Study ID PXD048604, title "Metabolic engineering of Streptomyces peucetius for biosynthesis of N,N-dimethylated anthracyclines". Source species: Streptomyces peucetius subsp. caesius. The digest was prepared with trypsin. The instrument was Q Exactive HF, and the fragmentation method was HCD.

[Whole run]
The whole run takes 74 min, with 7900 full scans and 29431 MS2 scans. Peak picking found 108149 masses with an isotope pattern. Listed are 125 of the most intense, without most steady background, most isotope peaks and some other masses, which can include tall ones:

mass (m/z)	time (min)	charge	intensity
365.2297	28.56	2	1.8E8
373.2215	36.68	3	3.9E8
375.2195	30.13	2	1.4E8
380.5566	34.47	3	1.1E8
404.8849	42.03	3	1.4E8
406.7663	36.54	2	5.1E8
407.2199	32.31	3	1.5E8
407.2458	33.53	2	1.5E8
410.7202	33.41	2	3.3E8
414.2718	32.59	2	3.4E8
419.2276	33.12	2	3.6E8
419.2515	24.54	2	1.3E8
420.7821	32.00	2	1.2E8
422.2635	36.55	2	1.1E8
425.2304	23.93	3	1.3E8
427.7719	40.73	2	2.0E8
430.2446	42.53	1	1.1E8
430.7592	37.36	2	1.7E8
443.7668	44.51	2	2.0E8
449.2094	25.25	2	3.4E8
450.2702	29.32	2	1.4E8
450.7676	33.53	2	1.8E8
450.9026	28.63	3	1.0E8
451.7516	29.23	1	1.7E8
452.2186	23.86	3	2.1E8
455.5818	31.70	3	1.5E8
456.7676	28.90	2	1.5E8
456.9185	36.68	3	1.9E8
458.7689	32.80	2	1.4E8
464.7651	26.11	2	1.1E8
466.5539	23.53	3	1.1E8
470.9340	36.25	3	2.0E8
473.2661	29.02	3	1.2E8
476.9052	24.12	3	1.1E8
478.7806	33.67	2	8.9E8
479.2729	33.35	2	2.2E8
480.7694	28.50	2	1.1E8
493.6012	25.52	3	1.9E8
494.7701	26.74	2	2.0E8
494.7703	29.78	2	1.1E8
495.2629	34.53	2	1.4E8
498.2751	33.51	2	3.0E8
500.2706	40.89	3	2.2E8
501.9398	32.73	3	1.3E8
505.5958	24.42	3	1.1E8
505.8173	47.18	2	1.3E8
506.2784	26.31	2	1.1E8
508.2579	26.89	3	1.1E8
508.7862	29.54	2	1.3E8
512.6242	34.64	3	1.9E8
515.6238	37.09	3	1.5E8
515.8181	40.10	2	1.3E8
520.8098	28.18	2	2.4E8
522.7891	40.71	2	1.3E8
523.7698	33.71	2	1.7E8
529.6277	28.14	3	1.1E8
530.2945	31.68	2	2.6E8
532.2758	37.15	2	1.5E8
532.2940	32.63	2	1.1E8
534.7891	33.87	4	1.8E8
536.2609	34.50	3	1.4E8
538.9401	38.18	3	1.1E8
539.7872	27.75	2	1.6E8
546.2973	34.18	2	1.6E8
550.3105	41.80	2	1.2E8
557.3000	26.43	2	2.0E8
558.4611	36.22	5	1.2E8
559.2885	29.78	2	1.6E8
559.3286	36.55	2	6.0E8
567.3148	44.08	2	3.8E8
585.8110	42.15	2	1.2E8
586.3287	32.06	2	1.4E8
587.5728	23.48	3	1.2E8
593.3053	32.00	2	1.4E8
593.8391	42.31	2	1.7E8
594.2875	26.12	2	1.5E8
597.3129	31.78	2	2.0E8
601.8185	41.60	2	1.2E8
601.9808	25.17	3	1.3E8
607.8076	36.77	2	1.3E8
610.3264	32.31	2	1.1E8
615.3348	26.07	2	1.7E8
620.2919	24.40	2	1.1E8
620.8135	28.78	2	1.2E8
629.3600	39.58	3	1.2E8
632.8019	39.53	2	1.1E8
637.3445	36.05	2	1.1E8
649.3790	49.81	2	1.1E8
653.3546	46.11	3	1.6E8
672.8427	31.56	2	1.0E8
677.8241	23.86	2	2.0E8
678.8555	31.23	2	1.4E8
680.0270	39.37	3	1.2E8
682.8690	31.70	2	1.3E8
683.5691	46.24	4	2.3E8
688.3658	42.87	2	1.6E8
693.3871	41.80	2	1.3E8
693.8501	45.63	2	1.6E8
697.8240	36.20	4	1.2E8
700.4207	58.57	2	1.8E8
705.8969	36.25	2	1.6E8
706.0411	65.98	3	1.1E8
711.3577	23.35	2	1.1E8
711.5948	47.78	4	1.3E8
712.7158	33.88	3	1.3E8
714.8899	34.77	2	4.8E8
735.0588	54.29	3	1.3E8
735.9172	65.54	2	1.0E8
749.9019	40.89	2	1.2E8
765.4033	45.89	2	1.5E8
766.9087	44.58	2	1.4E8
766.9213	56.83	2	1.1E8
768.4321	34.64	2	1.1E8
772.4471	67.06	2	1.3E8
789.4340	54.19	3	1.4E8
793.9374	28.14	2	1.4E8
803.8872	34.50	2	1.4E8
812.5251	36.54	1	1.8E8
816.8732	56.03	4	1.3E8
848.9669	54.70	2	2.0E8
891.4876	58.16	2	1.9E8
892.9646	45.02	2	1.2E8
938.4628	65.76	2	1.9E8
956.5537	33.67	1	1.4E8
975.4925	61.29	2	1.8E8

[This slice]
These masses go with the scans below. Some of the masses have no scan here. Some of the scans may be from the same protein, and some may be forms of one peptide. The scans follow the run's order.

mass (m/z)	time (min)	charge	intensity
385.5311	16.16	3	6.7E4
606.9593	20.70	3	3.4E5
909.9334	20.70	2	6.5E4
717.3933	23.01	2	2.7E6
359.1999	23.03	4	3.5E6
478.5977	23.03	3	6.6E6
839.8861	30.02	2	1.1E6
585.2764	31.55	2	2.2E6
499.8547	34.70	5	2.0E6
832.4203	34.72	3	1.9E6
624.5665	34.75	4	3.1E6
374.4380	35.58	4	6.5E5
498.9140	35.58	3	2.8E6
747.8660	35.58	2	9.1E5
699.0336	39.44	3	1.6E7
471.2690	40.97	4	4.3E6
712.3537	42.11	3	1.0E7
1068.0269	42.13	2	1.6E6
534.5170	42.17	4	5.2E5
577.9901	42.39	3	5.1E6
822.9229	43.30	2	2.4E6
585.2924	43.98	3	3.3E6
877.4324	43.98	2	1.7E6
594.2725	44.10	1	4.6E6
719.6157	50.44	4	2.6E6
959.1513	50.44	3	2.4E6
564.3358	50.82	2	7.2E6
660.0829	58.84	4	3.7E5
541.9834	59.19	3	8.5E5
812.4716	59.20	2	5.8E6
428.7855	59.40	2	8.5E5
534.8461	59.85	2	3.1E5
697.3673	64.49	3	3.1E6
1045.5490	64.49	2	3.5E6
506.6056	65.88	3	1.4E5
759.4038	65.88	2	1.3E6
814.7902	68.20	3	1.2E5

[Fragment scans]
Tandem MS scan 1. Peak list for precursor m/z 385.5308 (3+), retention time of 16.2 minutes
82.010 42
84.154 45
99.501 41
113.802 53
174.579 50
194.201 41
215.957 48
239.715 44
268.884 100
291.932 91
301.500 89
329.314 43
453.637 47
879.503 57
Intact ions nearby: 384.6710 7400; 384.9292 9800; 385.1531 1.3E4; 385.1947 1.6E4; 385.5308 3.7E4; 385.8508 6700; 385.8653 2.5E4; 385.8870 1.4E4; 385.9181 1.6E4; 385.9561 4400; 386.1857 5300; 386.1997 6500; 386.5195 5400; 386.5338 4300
Fragment matches: none made
Candidate sequences:
1) EFAFNTNRR - 0.35

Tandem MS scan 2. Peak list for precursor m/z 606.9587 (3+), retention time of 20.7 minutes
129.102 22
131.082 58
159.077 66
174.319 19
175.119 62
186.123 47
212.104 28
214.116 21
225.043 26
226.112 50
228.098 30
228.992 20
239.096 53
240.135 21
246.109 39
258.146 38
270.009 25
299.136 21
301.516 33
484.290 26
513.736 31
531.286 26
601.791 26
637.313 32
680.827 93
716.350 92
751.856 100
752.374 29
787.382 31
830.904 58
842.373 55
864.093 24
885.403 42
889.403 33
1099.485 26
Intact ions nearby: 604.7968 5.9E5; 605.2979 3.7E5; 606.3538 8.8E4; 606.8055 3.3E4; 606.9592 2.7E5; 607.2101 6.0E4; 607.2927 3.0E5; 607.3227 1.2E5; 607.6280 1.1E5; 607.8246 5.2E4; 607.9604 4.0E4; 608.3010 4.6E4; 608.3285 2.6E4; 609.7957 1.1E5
Fragment matches:
- 131.082: a2
- 159.077: b2
- 175.119: y1
- 228.098: b3-H2O
- 240.135: internal-AAP
- 246.109: b3
- 299.136: b4-H2O
- 601.791: y11++
- 637.313: y12++
- 680.827: y13++
- 716.350: y14++
- 751.856: y15++
- 787.382: y16++
- 830.904: y17++
- 885.403: y7-NH3
Candidate sequences:
1) SASAAASAASAAPERESER - 0.90

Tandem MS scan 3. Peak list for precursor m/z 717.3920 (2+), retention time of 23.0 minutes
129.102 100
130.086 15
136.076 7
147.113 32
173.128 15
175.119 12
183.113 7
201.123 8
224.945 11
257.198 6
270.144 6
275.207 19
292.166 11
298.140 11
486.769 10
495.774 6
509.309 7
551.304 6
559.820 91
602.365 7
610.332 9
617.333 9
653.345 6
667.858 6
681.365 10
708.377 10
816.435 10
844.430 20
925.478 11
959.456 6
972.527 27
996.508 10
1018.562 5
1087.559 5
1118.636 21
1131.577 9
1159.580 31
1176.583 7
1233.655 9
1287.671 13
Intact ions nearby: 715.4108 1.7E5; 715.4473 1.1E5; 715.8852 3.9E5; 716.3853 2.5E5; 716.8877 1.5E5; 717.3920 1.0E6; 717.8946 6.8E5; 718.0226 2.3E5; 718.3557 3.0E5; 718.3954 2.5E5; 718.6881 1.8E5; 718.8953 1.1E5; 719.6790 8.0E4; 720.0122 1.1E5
Fragment matches:
- 129.102: y1-H2O
- 130.086: y1-NH3
- 136.076: Imm-Y
- 147.113: y1
- 173.128: a2
- 183.113: b2-H2O
- 201.123: b2
- 257.198: y2-H2O
- 275.207: y2
- 292.166: internal-YK
- 298.140: b3-H2O
- 509.309: y4
- 551.304: y10-NH3++
- 559.820: y10++
- 610.332: internal-PAGRVE
- 617.333: y11++
- 667.858: y12++
- 708.377: parent-H2O++
- 925.478: b9
- 996.508: b10
- 1118.636: y10
- 1131.577: a11
- 1159.580: b11
- 1233.655: y11
- 1287.671: b12
Candidate sequences:
1) VTDPAGRVEAYKK - 0.99

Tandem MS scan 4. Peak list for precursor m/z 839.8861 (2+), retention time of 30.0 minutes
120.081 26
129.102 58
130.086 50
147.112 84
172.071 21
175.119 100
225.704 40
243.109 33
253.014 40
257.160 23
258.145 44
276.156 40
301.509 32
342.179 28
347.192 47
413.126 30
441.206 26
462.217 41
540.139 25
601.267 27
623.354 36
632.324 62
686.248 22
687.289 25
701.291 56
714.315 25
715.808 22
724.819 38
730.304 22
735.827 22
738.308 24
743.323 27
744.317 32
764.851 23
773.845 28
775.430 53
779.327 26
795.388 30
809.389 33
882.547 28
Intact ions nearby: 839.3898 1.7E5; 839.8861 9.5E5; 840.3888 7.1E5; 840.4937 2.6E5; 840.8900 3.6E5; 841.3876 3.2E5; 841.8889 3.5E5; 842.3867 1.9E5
Fragment matches: none made
Candidate sequences: unidentified

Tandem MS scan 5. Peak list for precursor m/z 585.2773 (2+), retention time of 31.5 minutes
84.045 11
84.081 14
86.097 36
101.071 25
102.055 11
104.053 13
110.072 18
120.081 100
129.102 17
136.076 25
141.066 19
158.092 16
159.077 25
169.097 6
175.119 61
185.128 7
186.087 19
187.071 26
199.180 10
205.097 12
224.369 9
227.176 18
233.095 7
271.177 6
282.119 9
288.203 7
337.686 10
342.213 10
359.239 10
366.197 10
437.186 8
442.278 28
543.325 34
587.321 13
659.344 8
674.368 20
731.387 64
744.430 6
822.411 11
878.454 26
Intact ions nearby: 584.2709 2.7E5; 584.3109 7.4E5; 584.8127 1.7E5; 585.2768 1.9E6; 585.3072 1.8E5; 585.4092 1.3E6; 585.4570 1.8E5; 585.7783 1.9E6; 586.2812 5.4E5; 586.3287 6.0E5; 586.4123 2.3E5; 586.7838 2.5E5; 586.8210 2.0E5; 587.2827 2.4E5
Fragment matches: none made
Candidate sequences: no peptide assigned

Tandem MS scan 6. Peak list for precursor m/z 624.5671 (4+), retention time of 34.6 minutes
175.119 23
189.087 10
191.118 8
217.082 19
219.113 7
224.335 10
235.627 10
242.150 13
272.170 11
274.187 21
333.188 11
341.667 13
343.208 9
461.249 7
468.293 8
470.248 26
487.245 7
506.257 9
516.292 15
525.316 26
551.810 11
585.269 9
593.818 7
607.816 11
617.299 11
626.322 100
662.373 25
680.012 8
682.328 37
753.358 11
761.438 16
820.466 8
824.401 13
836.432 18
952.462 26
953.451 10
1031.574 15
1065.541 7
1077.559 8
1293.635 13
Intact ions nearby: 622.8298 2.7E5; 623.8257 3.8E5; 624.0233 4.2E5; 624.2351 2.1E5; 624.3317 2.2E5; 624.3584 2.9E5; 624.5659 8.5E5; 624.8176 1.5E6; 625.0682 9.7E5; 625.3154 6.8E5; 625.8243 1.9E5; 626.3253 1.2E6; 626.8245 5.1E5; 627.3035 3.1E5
Fragment matches:
- 175.119: y1
- 189.087: a2
- 217.082: b2
- 235.627: y4++
- 242.150: internal-LQ
- 333.188: y3
- 341.667: y6++
- 470.248: y4
- 487.245: y15+++
- 585.269: y5
- 680.012: y20+++
- 682.328: y6
- 753.358: y7
- 824.401: y8
- 836.432: b16++
- 952.462: y10
- 1065.541: y11
- 1293.635: b12
Candidate sequences:
1) TDLQPRPIDAADHLGAAAPDHTGR - 0.99

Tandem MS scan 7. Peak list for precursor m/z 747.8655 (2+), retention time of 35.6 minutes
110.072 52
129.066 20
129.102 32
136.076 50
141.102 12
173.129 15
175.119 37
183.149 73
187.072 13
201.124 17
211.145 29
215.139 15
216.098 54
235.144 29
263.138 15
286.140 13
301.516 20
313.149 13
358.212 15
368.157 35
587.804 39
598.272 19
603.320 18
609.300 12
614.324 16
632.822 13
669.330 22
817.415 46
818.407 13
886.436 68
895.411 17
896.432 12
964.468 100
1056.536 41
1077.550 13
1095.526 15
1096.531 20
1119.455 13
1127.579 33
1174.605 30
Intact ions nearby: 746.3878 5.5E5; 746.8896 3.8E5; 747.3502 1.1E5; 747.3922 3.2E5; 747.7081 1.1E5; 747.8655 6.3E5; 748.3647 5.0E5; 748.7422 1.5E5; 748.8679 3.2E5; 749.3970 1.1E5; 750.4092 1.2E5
Fragment matches:
- 110.072: Imm-H
- 175.119: y1
- 358.212: internal-LPF
- 368.157: b3
- 609.300: b6
- 632.822: y11++
- 886.436: y7
- 1056.536: y9
- 1127.579: y10
Candidate sequences:
1) TEHAGLPFGIHC(+57.02)R - 0.90
Protein: Aminopeptidase N (pepN, A0ABY6I3Z2)

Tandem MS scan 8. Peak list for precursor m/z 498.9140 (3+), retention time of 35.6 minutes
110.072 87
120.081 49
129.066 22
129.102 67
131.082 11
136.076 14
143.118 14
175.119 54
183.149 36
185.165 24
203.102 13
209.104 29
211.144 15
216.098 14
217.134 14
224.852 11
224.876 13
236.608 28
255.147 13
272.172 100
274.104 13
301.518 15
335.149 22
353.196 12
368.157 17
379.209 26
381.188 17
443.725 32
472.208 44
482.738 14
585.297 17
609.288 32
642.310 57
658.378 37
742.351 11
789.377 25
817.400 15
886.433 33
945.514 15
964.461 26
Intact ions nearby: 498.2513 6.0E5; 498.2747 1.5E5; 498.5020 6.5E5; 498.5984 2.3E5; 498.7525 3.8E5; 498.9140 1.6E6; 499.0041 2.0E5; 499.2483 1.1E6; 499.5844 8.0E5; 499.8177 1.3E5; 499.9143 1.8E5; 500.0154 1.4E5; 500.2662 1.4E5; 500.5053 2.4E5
Same neutral mass as scan 7, at another charge and at about the same time. The peaks in common include scan 7's b3, b6, y1 and y7.
Fragment matches:
- 110.072: Imm-H
- 120.081: Imm-F
- 129.066: internal-AG
- 175.119: y1
- 183.149: internal-LP-CO
- 203.102: a2
- 209.104: internal-HA
- 211.144: internal-LP
- 236.608: y3++
- 335.149: y2
- 368.157: b3
- 379.209: internal-HAGL
- 443.725: y7++
- 472.208: y3
- 585.297: y4
- 609.288: b6
- 642.310: y5
- 789.377: y6
- 886.433: y7
Candidate sequences:
1) TEHAGLPFGIHC(+57.02)R - 0.99
Protein: Aminopeptidase N (pepN, A0ABY6I3Z2)

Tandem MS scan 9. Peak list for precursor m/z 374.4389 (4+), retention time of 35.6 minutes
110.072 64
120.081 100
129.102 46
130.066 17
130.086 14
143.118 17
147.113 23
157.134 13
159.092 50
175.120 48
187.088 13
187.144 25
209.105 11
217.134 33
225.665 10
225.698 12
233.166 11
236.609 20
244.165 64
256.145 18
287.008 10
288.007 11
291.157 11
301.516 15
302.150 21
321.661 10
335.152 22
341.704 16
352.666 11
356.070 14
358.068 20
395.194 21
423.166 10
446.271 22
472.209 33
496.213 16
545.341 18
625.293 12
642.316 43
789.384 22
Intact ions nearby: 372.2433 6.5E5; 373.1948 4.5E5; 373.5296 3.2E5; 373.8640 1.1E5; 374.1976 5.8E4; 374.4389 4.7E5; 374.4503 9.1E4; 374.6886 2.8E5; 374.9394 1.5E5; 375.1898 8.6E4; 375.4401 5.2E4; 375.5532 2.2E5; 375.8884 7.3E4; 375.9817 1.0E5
The same neutral mass as scan 8, at another charge and at about the same time. Recurring here: scan 8's y1, y2, y3, y3++, y5 and y6.
Fragment matches:
- 110.072: Imm-H
- 120.081: Imm-F
- 175.120: y1
- 209.105: internal-HA
- 236.609: y3++
- 302.150: internal-PFG
- 321.661: y5++
- 335.152: y2
- 395.194: y6++
- 472.209: y3
- 496.213: b5
- 625.293: y5-NH3
- 642.316: y5
- 789.384: y6
Candidate sequences:
1) TEHAGLPFGIHC(+57.02)R - 0.99
Protein: Aminopeptidase N (pepN, A0ABY6I3Z2)

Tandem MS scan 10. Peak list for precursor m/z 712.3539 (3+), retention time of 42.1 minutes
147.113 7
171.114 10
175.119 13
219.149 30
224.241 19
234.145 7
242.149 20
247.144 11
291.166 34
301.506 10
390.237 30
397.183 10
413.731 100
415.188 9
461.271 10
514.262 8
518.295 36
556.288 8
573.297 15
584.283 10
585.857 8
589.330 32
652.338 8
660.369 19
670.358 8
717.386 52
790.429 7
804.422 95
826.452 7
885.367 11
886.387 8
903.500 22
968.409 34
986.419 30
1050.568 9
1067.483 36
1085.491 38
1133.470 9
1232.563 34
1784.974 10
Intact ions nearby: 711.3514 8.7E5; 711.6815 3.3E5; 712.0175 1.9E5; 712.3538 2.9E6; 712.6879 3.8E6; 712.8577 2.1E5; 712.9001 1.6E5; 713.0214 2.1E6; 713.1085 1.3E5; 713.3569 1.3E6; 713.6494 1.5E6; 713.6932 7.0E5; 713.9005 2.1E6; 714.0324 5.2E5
Fragment matches:
- 147.113: y1
- 171.114: b2
- 219.149: internal-VF-CO
- 234.145: y2
- 247.144: internal-VF
- 291.166: y3
- 390.237: y4
- 461.271: y5
- 518.295: y6
- 556.288: a5
- 584.283: b5
- 589.330: y7
- 660.369: y8
- 717.386: y9
- 804.422: y10
- 885.367: b8
- 903.500: y11
- 968.409: b9-H2O
- 986.419: b9
- 1050.568: y12
- 1067.483: b10-H2O
- 1085.491: b10
- 1232.563: b11
Candidate sequences:
1) VAEFHEGDTVFVSGAAGAVGSK - 0.99

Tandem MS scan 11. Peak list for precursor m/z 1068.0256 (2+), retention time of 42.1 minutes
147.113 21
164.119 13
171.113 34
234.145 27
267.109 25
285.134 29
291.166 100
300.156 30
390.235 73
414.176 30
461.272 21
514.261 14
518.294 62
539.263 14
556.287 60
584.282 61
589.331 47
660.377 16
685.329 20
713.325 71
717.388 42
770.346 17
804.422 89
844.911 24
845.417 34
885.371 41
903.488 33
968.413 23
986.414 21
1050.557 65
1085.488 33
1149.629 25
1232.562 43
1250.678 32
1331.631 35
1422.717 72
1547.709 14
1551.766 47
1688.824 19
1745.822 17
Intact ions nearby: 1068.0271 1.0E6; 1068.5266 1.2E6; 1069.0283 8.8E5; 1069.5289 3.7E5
Same neutral mass as scan 10, at another charge and at about the same time. The peaks in common include that scan's y4, y5, y6, y7, y9, y10, y11 and y12.
Fragment matches:
- 147.113: y1
- 171.113: b2
- 234.145: y2
- 267.109: internal-HE
- 285.134: internal-FH
- 291.166: y3
- 300.156: b3
- 390.235: y4
- 414.176: internal-EFH
- 461.272: y5
- 518.294: y6
- 556.287: a5
- 584.282: b5
- 589.331: y7
- 685.329: a6
- 713.325: b6
- 717.388: y9
- 770.346: b7
- 804.422: y10
- 844.911: y18++
- 845.417: y18++ isotope
- 885.371: b8
- 903.488: y11
- 968.413: b9-H2O
- 986.414: b9
- 1050.557: y12
- 1085.488: b10
- 1149.629: y13
- 1232.562: b11
- 1250.678: y14
- 1331.631: b12
- 1422.717: y16
- 1551.766: y17
- 1688.824: y18
- 1745.822: b18
Candidate sequences:
1) VAEFHEGDTVFVSGAAGAVGSK - 0.99

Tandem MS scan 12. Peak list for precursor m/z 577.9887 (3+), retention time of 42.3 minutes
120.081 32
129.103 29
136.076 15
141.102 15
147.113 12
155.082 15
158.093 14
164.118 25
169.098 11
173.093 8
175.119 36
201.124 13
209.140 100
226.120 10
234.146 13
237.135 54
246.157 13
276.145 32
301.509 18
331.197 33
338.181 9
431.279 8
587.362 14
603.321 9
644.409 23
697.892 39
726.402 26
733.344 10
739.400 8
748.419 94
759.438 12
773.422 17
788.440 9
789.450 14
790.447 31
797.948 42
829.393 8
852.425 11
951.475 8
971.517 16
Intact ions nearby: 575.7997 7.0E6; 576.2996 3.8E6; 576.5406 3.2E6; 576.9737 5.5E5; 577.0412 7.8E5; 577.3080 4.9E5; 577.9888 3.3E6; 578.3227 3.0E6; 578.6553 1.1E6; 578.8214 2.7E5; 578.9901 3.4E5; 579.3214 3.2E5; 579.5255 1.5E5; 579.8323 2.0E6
Fragment matches:
- 141.102: internal-PA-CO
- 158.093: y1-NH3
- 169.098: internal-PA
- 175.119: y1
- 201.124: internal-VT
- 209.140: a2
- 237.135: b2
- 338.181: b3
- 644.409: y6
- 697.892: y13++
- 748.419: y14++
- 759.438: y7
- 797.948: y15++
- 971.517: y9
Candidate sequences:
1) HVTPAVRPDDVLSGLR - 0.90
Protein: TIGR03936 family radical SAM-associated protein (OGH68_11820, A0ABY6I802)

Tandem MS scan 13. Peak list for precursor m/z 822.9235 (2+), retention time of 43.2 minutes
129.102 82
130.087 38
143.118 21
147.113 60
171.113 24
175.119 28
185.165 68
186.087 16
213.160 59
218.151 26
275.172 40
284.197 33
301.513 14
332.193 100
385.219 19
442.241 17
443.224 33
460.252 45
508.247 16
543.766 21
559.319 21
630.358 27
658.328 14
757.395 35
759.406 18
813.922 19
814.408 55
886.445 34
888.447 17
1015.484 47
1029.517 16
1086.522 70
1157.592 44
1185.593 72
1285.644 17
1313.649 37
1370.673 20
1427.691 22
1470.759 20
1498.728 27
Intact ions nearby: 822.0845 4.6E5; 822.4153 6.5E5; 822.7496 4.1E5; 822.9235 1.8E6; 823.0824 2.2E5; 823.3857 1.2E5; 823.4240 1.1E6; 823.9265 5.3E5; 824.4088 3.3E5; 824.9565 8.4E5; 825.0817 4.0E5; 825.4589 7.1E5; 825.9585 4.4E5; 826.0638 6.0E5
Fragment matches: none made
Candidate sequences: no reliable match

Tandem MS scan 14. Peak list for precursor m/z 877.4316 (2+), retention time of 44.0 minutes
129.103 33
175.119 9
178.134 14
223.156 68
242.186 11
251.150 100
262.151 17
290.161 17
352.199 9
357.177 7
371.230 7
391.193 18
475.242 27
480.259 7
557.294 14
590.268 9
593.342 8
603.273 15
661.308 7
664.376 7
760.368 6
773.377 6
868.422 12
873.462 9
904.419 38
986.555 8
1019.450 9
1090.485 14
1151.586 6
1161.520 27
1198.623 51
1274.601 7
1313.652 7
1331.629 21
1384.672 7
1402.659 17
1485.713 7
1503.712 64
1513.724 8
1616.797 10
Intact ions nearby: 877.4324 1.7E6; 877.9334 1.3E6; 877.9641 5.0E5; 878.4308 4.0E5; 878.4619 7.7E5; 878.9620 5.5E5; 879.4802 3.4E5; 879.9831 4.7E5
Fragment matches:
- 175.119: y1
- 223.156: a2
- 251.150: b2
- 262.151: y2
- 352.199: b3
- 391.193: y3
- 480.259: b5
- 593.342: b6
- 603.273: y5
- 664.376: b7
- 773.377: y7
- 868.422: parent-H2O++
- 904.419: y8
- 1019.450: y9
- 1090.485: y10
- 1151.586: b12
- 1161.520: y11
- 1274.601: y12
- 1331.629: y13
- 1402.659: y14
- 1485.713: y15-H2O
- 1503.712: y15
- 1616.797: y16
Candidate sequences:
1) HLTAGLAADMGLPDESR - 0.99

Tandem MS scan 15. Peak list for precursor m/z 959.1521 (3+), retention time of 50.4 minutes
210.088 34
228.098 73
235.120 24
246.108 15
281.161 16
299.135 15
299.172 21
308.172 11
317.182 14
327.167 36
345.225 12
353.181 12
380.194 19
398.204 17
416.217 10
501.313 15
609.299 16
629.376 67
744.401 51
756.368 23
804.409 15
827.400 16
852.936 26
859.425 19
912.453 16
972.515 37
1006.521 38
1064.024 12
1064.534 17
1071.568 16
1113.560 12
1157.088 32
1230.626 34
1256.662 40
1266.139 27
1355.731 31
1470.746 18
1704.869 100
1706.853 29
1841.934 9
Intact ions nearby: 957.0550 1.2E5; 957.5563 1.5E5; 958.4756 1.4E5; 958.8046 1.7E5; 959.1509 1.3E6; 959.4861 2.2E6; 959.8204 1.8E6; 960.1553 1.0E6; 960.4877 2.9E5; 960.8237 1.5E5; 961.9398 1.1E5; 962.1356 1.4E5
Fragment matches:
- 228.098: b3-H2O
- 235.120: internal-HP
- 246.108: b3
- 308.172: internal-GIH
- 327.167: b4-H2O
- 345.225: y3
- 398.204: b5-H2O
- 416.217: b5
- 501.313: y5
- 629.376: y6
- 744.401: y7
- 804.409: y15++
- 852.936: y16++
- 859.425: y8
- 912.453: y17-H2O++
- 972.515: y9
- 1006.521: y19++
- 1064.024: y20++
- 1064.534: y20++ isotope
- 1071.568: y10
- 1113.560: y21++
- 1157.088: y22++
- 1230.626: y23++
- 1256.662: y12
- 1266.139: y24++
- 1355.731: y13
- 1470.746: y14
- 1704.869: y16
- 1841.934: y17
Candidate sequences:
1) GSTVAFSVDGIHPHDVGQVLDDQGVAVR - 0.99

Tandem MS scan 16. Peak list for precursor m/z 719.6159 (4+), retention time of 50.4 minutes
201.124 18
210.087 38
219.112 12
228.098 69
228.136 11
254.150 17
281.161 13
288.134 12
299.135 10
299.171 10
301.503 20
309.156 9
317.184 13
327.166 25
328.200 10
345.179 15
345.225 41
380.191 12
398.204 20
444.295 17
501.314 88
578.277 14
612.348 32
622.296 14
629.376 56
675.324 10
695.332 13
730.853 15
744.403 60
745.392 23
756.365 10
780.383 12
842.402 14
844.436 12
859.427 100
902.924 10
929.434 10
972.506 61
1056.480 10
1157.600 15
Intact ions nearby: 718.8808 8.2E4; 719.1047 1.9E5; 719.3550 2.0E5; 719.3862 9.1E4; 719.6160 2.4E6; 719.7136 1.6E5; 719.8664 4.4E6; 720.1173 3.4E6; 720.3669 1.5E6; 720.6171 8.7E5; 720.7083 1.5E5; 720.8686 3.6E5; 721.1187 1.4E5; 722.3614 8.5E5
Same neutral mass as scan 15, at another charge and at about the same time. The peaks in common include scan 15's y3, y5, y6, y7, y8 and y9.
Fragment matches:
- 201.124: internal-TV
- 219.112: internal-AF
- 228.098: b3-H2O
- 228.136: internal-QV
- 317.184: a4
- 327.166: b4-H2O
- 328.200: y3-NH3
- 345.179: b4
- 345.225: y3
- 398.204: b5-H2O
- 444.295: y4
- 501.314: y5
- 612.348: y6-NH3
- 629.376: y6
- 744.403: y7
- 842.402: y8-NH3
- 844.436: y24+++
- 859.427: y8
- 902.924: b18++
- 972.506: y9
Candidate sequences:
1) GSTVAFSVDGIHPHDVGQVLDDQGVAVR - 0.90

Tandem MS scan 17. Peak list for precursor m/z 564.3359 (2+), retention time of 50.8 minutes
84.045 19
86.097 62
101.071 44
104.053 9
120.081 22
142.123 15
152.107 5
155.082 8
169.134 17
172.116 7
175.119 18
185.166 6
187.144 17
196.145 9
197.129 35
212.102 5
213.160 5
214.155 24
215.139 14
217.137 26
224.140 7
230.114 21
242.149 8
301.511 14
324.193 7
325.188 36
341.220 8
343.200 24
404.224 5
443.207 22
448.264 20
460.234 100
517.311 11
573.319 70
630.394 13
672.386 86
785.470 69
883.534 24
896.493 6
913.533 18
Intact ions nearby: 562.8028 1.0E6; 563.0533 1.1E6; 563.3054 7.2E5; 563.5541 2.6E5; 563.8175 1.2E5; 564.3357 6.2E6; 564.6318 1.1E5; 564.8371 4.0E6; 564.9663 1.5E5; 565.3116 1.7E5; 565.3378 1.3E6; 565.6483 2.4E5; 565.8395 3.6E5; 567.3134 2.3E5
Fragment matches:
- 84.045: Imm-Q-NH3
- 86.097: Imm-L/I
- 101.071: Imm-Q
- 104.053: Imm-M
- 155.082: internal-PG
- 175.119: y1
- 185.166: internal-LV-CO
- 187.144: a2
- 197.129: b2-H2O
- 212.102: internal-TQ-H2O
- 213.160: internal-LV
- 214.155: internal-QL-CO
- 215.139: b2
- 230.114: internal-TQ
- 242.149: internal-QL
- 325.188: b3-H2O
- 341.220: internal-QLV
- 343.200: b3
- 443.207: y4-NH3
- 460.234: y4
- 573.319: y5
- 672.386: y6
- 785.470: y7
- 913.533: y8
Candidate sequences:
1) LTQLVLPGMR - 0.99

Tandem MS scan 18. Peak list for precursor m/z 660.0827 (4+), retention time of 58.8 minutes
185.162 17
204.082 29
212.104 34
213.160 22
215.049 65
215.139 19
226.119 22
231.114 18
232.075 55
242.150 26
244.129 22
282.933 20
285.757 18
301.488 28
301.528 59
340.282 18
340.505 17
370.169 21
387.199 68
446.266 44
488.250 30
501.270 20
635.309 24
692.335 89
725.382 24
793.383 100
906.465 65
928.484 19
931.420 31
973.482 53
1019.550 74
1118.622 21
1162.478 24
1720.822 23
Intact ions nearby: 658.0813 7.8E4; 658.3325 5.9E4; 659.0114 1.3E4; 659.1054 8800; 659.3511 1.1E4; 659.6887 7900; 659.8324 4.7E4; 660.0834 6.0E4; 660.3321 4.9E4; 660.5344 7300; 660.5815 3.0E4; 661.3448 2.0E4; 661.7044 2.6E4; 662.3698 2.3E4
Fragment matches:
- 204.082: a2
- 213.160: internal-VL
- 215.139: internal-LT
- 232.075: b2
- 244.129: internal-DK
- 370.169: y3-NH3
- 387.199: y3
- 488.250: y4
- 501.270: y9-H2O++
- 635.309: y5
- 692.335: y6
- 793.383: y7
- 906.465: y8
- 1019.550: y9
- 1118.622: y10
- 1162.478: b11
Candidate sequences:
1) AC(+57.02)ADTGRDVSELDKVLLTGFTPDR at M+1 - 0.90

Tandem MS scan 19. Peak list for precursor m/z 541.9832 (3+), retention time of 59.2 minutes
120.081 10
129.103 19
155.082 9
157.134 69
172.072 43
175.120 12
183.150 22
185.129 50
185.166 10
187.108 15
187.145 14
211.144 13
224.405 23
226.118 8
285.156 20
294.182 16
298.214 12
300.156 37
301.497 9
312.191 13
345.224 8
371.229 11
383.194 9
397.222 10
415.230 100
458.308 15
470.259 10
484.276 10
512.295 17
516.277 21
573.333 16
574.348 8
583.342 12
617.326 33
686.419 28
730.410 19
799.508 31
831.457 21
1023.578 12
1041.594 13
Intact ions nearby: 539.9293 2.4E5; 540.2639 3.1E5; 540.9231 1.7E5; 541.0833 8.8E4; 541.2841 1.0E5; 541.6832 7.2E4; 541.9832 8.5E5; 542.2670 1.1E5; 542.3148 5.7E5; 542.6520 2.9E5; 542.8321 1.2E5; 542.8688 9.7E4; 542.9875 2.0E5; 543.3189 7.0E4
Fragment matches:
- 129.103: y1-H2O
- 155.082: internal-PG
- 157.134: a2
- 172.072: internal-GGG
- 183.150: internal-PL-CO
- 185.129: b2
- 187.108: y2-NH3
- 211.144: internal-PL
- 294.182: internal-PLT-H2O
- 298.214: b3
- 300.156: internal-LAD
- 312.191: internal-PLT
- 383.194: internal-ADVP
- 415.230: y5
- 484.276: b5
- 512.295: y11-H2O++
- 516.277: y6
- 583.342: b6
- 617.326: y7
- 730.410: y8
- 831.457: y9
- 1023.578: y11-H2O
- 1041.594: y11
Candidate sequences:
1) ALLADVPLTLTTPGGGK - 0.99

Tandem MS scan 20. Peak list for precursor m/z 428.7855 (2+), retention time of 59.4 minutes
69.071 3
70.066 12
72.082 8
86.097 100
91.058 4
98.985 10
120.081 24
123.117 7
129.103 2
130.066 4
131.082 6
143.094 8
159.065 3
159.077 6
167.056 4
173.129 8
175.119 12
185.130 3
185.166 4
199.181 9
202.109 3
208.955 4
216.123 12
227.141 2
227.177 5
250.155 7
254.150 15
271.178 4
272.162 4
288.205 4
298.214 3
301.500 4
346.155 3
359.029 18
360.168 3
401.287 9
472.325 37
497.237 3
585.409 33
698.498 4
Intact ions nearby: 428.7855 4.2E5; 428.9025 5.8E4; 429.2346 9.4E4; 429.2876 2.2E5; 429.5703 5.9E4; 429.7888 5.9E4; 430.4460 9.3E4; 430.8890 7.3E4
Fragment matches:
- 86.097: Imm-L/I
- 131.082: a2
- 159.077: b2
- 175.119: y1
- 185.130: internal-LA
- 199.181: internal-IL-CO
- 227.177: internal-IL
- 254.150: b3-H2O
- 271.178: y2-NH3
- 272.162: b3
- 288.205: y2
- 298.214: internal-ILA
- 401.287: y3
- 472.325: y4
- 585.409: y5
- 698.498: y6
Candidate sequences:
1) ASILALLR - 0.99

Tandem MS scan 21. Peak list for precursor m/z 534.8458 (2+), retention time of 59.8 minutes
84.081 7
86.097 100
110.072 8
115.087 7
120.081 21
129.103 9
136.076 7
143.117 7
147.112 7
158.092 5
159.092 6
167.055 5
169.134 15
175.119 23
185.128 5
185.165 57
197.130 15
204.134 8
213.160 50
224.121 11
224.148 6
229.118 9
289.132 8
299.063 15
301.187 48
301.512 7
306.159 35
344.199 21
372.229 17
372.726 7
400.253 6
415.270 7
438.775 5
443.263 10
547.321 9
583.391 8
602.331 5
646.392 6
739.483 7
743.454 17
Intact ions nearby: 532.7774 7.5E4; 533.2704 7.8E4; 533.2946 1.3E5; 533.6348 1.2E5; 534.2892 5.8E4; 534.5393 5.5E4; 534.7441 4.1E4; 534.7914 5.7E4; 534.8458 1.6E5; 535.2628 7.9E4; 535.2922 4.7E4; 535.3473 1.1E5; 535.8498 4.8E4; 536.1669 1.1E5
Fragment matches:
- 84.081: Imm-K-NH3
- 86.097: Imm-L/I
- 120.081: Imm-F
- 129.103: y1-H2O
- 147.112: y1
- 169.134: internal-PV-CO
- 185.165: a2
- 197.130: internal-PV
- 204.134: y2
- 213.160: b2
- 301.187: y3
- 344.199: internal-PVF
- 372.229: y7++
- 400.253: y4
- 443.263: internal-PVFV
- 547.321: y5
- 646.392: y6
- 743.454: y7
Candidate sequences:
1) LVLPVFVPGK - 0.99

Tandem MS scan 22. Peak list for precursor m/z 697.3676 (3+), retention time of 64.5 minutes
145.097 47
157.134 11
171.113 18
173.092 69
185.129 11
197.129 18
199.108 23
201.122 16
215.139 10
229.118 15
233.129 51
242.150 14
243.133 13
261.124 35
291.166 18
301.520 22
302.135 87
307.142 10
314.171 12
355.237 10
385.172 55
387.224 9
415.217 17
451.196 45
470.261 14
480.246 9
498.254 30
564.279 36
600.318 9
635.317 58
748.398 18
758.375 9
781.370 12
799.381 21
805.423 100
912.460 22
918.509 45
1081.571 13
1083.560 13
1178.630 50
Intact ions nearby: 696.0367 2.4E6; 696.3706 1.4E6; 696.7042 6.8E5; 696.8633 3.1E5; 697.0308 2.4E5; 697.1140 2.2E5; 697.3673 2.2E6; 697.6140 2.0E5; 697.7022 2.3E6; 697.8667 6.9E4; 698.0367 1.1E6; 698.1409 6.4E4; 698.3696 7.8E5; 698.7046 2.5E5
Fragment matches:
- 145.097: a2
- 157.134: internal-IA-CO
- 171.113: internal-IG
- 173.092: b2
- 185.129: internal-IA
- 199.108: internal-PT
- 215.139: internal-EI-CO
- 233.129: internal-PY-CO
- 242.150: internal-GIA
- 243.133: internal-EI
- 261.124: internal-PY
- 291.166: y3
- 302.135: b3
- 314.171: internal-AEI
- 385.172: internal-PTGE
- 387.224: a4
- 415.217: b4
- 451.196: y4
- 498.254: internal-PTGEL
- 564.279: y5
- 635.317: y6
- 748.398: y7
- 781.370: b8-H2O
- 799.381: b8
- 805.423: y8
- 912.460: b9
- 918.509: y9
- 1081.571: y10
- 1178.630: y11
Candidate sequences:
1) TAEIPTGELPYIGIALC(+57.02)GSK - 0.99

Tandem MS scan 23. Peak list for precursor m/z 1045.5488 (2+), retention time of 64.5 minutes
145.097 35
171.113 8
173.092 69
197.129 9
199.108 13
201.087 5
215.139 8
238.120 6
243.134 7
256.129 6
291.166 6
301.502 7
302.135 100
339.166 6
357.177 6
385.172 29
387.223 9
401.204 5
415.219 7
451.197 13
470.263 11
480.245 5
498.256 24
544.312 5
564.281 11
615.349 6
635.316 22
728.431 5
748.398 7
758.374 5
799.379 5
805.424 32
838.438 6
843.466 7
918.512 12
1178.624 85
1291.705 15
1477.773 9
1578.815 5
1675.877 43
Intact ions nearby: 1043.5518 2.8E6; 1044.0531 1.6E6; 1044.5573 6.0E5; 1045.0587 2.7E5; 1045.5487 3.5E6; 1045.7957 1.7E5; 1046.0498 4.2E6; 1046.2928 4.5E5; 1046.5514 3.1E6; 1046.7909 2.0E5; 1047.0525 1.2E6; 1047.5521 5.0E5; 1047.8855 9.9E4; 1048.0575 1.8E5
Same neutral mass as scan 22, at another charge and at about the same time. The peaks in common include that scan's y3, y4, y5, y6, y7, y8, y9 and y11.
Fragment matches:
- 145.097: a2
- 171.113: internal-IG
- 173.092: b2
- 199.108: internal-PT
- 201.087: internal-AE
- 215.139: internal-EI-CO
- 238.120: internal-PTG-H2O
- 243.134: internal-EI
- 256.129: internal-PTG
- 291.166: y3
- 302.135: b3
- 385.172: internal-PTGE
- 387.223: a4
- 401.204: internal-TGEL
- 415.219: b4
- 451.197: y4
- 498.256: internal-PTGEL
- 544.312: internal-PYIGI
- 564.281: y5
- 615.349: internal-PYIGIA
- 635.316: y6
- 748.398: y7
- 799.379: b8
- 805.424: y8
- 838.438: y16++
- 918.512: y9
- 1178.624: y11
- 1291.705: y12
- 1477.773: y14
- 1578.815: y15
- 1675.877: y16
Candidate sequences:
1) TAEIPTGELPYIGIALC(+57.02)GSK - 0.99

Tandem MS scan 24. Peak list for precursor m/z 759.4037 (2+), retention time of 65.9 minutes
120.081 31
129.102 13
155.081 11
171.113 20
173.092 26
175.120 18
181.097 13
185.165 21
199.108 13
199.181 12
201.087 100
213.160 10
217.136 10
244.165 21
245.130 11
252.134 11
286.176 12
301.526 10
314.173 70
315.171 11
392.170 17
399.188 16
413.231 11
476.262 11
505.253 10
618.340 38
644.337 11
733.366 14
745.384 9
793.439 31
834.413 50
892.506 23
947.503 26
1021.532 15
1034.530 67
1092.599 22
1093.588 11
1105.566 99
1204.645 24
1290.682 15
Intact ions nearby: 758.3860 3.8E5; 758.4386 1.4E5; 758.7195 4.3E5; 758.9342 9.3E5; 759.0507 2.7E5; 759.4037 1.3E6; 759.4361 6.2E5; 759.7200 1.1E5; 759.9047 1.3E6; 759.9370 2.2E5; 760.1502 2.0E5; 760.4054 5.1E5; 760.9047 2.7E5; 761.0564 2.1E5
Fragment matches:
- 171.113: internal-VA
- 173.092: a2
- 175.120: y1
- 185.165: internal-LV-CO
- 201.087: b2
- 213.160: internal-LV
- 286.176: a3
- 314.173: b3
- 392.170: y3
- 505.253: y4
- 618.340: y5
- 733.366: y6
- 834.413: y7
- 947.503: y8
- 1034.530: y9
- 1105.566: y10
- 1204.645: y11
Candidate sequences:
1) AELVASLTDLLC(+57.02)GR - 0.99
Apparently also in the isolation window: LLPTAEVGFLGMIR (2+, m/z 758.93): y4 476.262, y7 793.439, y8 892.506, y12 1290.682

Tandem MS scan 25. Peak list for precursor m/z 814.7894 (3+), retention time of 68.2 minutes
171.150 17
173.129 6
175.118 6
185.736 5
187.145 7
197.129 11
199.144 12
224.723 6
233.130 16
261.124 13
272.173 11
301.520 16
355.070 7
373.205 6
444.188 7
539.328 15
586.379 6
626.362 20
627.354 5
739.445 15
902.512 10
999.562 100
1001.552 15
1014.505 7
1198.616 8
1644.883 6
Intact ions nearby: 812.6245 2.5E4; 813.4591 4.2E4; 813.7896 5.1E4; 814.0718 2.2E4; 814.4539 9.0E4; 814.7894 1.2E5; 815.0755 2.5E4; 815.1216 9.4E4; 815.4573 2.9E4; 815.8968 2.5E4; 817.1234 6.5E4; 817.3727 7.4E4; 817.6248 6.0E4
Fragment matches: none made
Candidate sequences: none found

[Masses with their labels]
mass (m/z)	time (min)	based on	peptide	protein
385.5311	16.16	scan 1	EFAFNTNRR (only a guess)	-
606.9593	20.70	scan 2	SASAAASAASAAPERESER	-
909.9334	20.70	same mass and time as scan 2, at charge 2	SASAAASAASAAPERESER	-
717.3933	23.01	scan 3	VTDPAGRVEAYKK	-
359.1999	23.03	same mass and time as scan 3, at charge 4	VTDPAGRVEAYKK	-
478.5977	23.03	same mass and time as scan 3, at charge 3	VTDPAGRVEAYKK	-
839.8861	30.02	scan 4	unknown	-
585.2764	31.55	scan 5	unknown	-
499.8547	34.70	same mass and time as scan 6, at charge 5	TDLQPRPIDAADHLGAAAPDHTGR	-
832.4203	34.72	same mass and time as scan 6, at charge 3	TDLQPRPIDAADHLGAAAPDHTGR	-
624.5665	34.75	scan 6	TDLQPRPIDAADHLGAAAPDHTGR	-
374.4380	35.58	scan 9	TEHAGLPFGIHC(+57.02)R	pepN
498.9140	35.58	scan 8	TEHAGLPFGIHC(+57.02)R	pepN
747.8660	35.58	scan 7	TEHAGLPFGIHC(+57.02)R	pepN
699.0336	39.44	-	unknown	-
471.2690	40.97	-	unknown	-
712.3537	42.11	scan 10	VAEFHEGDTVFVSGAAGAVGSK	-
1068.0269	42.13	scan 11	VAEFHEGDTVFVSGAAGAVGSK	-
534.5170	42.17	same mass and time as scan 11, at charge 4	VAEFHEGDTVFVSGAAGAVGSK	-
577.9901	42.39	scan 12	HVTPAVRPDDVLSGLR	TIGR03936 family radical SAM-associated protein (A0ABY6I802)
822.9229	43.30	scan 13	unknown	-
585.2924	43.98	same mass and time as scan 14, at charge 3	HLTAGLAADMGLPDESR	-
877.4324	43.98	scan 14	HLTAGLAADMGLPDESR	-
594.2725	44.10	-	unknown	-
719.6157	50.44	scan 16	GSTVAFSVDGIHPHDVGQVLDDQGVAVR	-
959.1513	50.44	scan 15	GSTVAFSVDGIHPHDVGQVLDDQGVAVR	-
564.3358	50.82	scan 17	LTQLVLPGMR	-
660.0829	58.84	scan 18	AC(+57.02)ADTGRDVSELDKVLLTGFTPDR at M+1	-
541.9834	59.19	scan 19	ALLADVPLTLTTPGGGK	-
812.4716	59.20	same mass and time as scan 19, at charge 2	ALLADVPLTLTTPGGGK	-
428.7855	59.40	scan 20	ASILALLR	-
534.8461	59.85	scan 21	LVLPVFVPGK	-
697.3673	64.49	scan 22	TAEIPTGELPYIGIALC(+57.02)GSK	-
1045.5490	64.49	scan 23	TAEIPTGELPYIGIALC(+57.02)GSK	-
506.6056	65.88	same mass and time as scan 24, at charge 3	AELVASLTDLLC(+57.02)GR	-
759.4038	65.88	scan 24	AELVASLTDLLC(+57.02)GR	-
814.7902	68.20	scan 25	unknown	-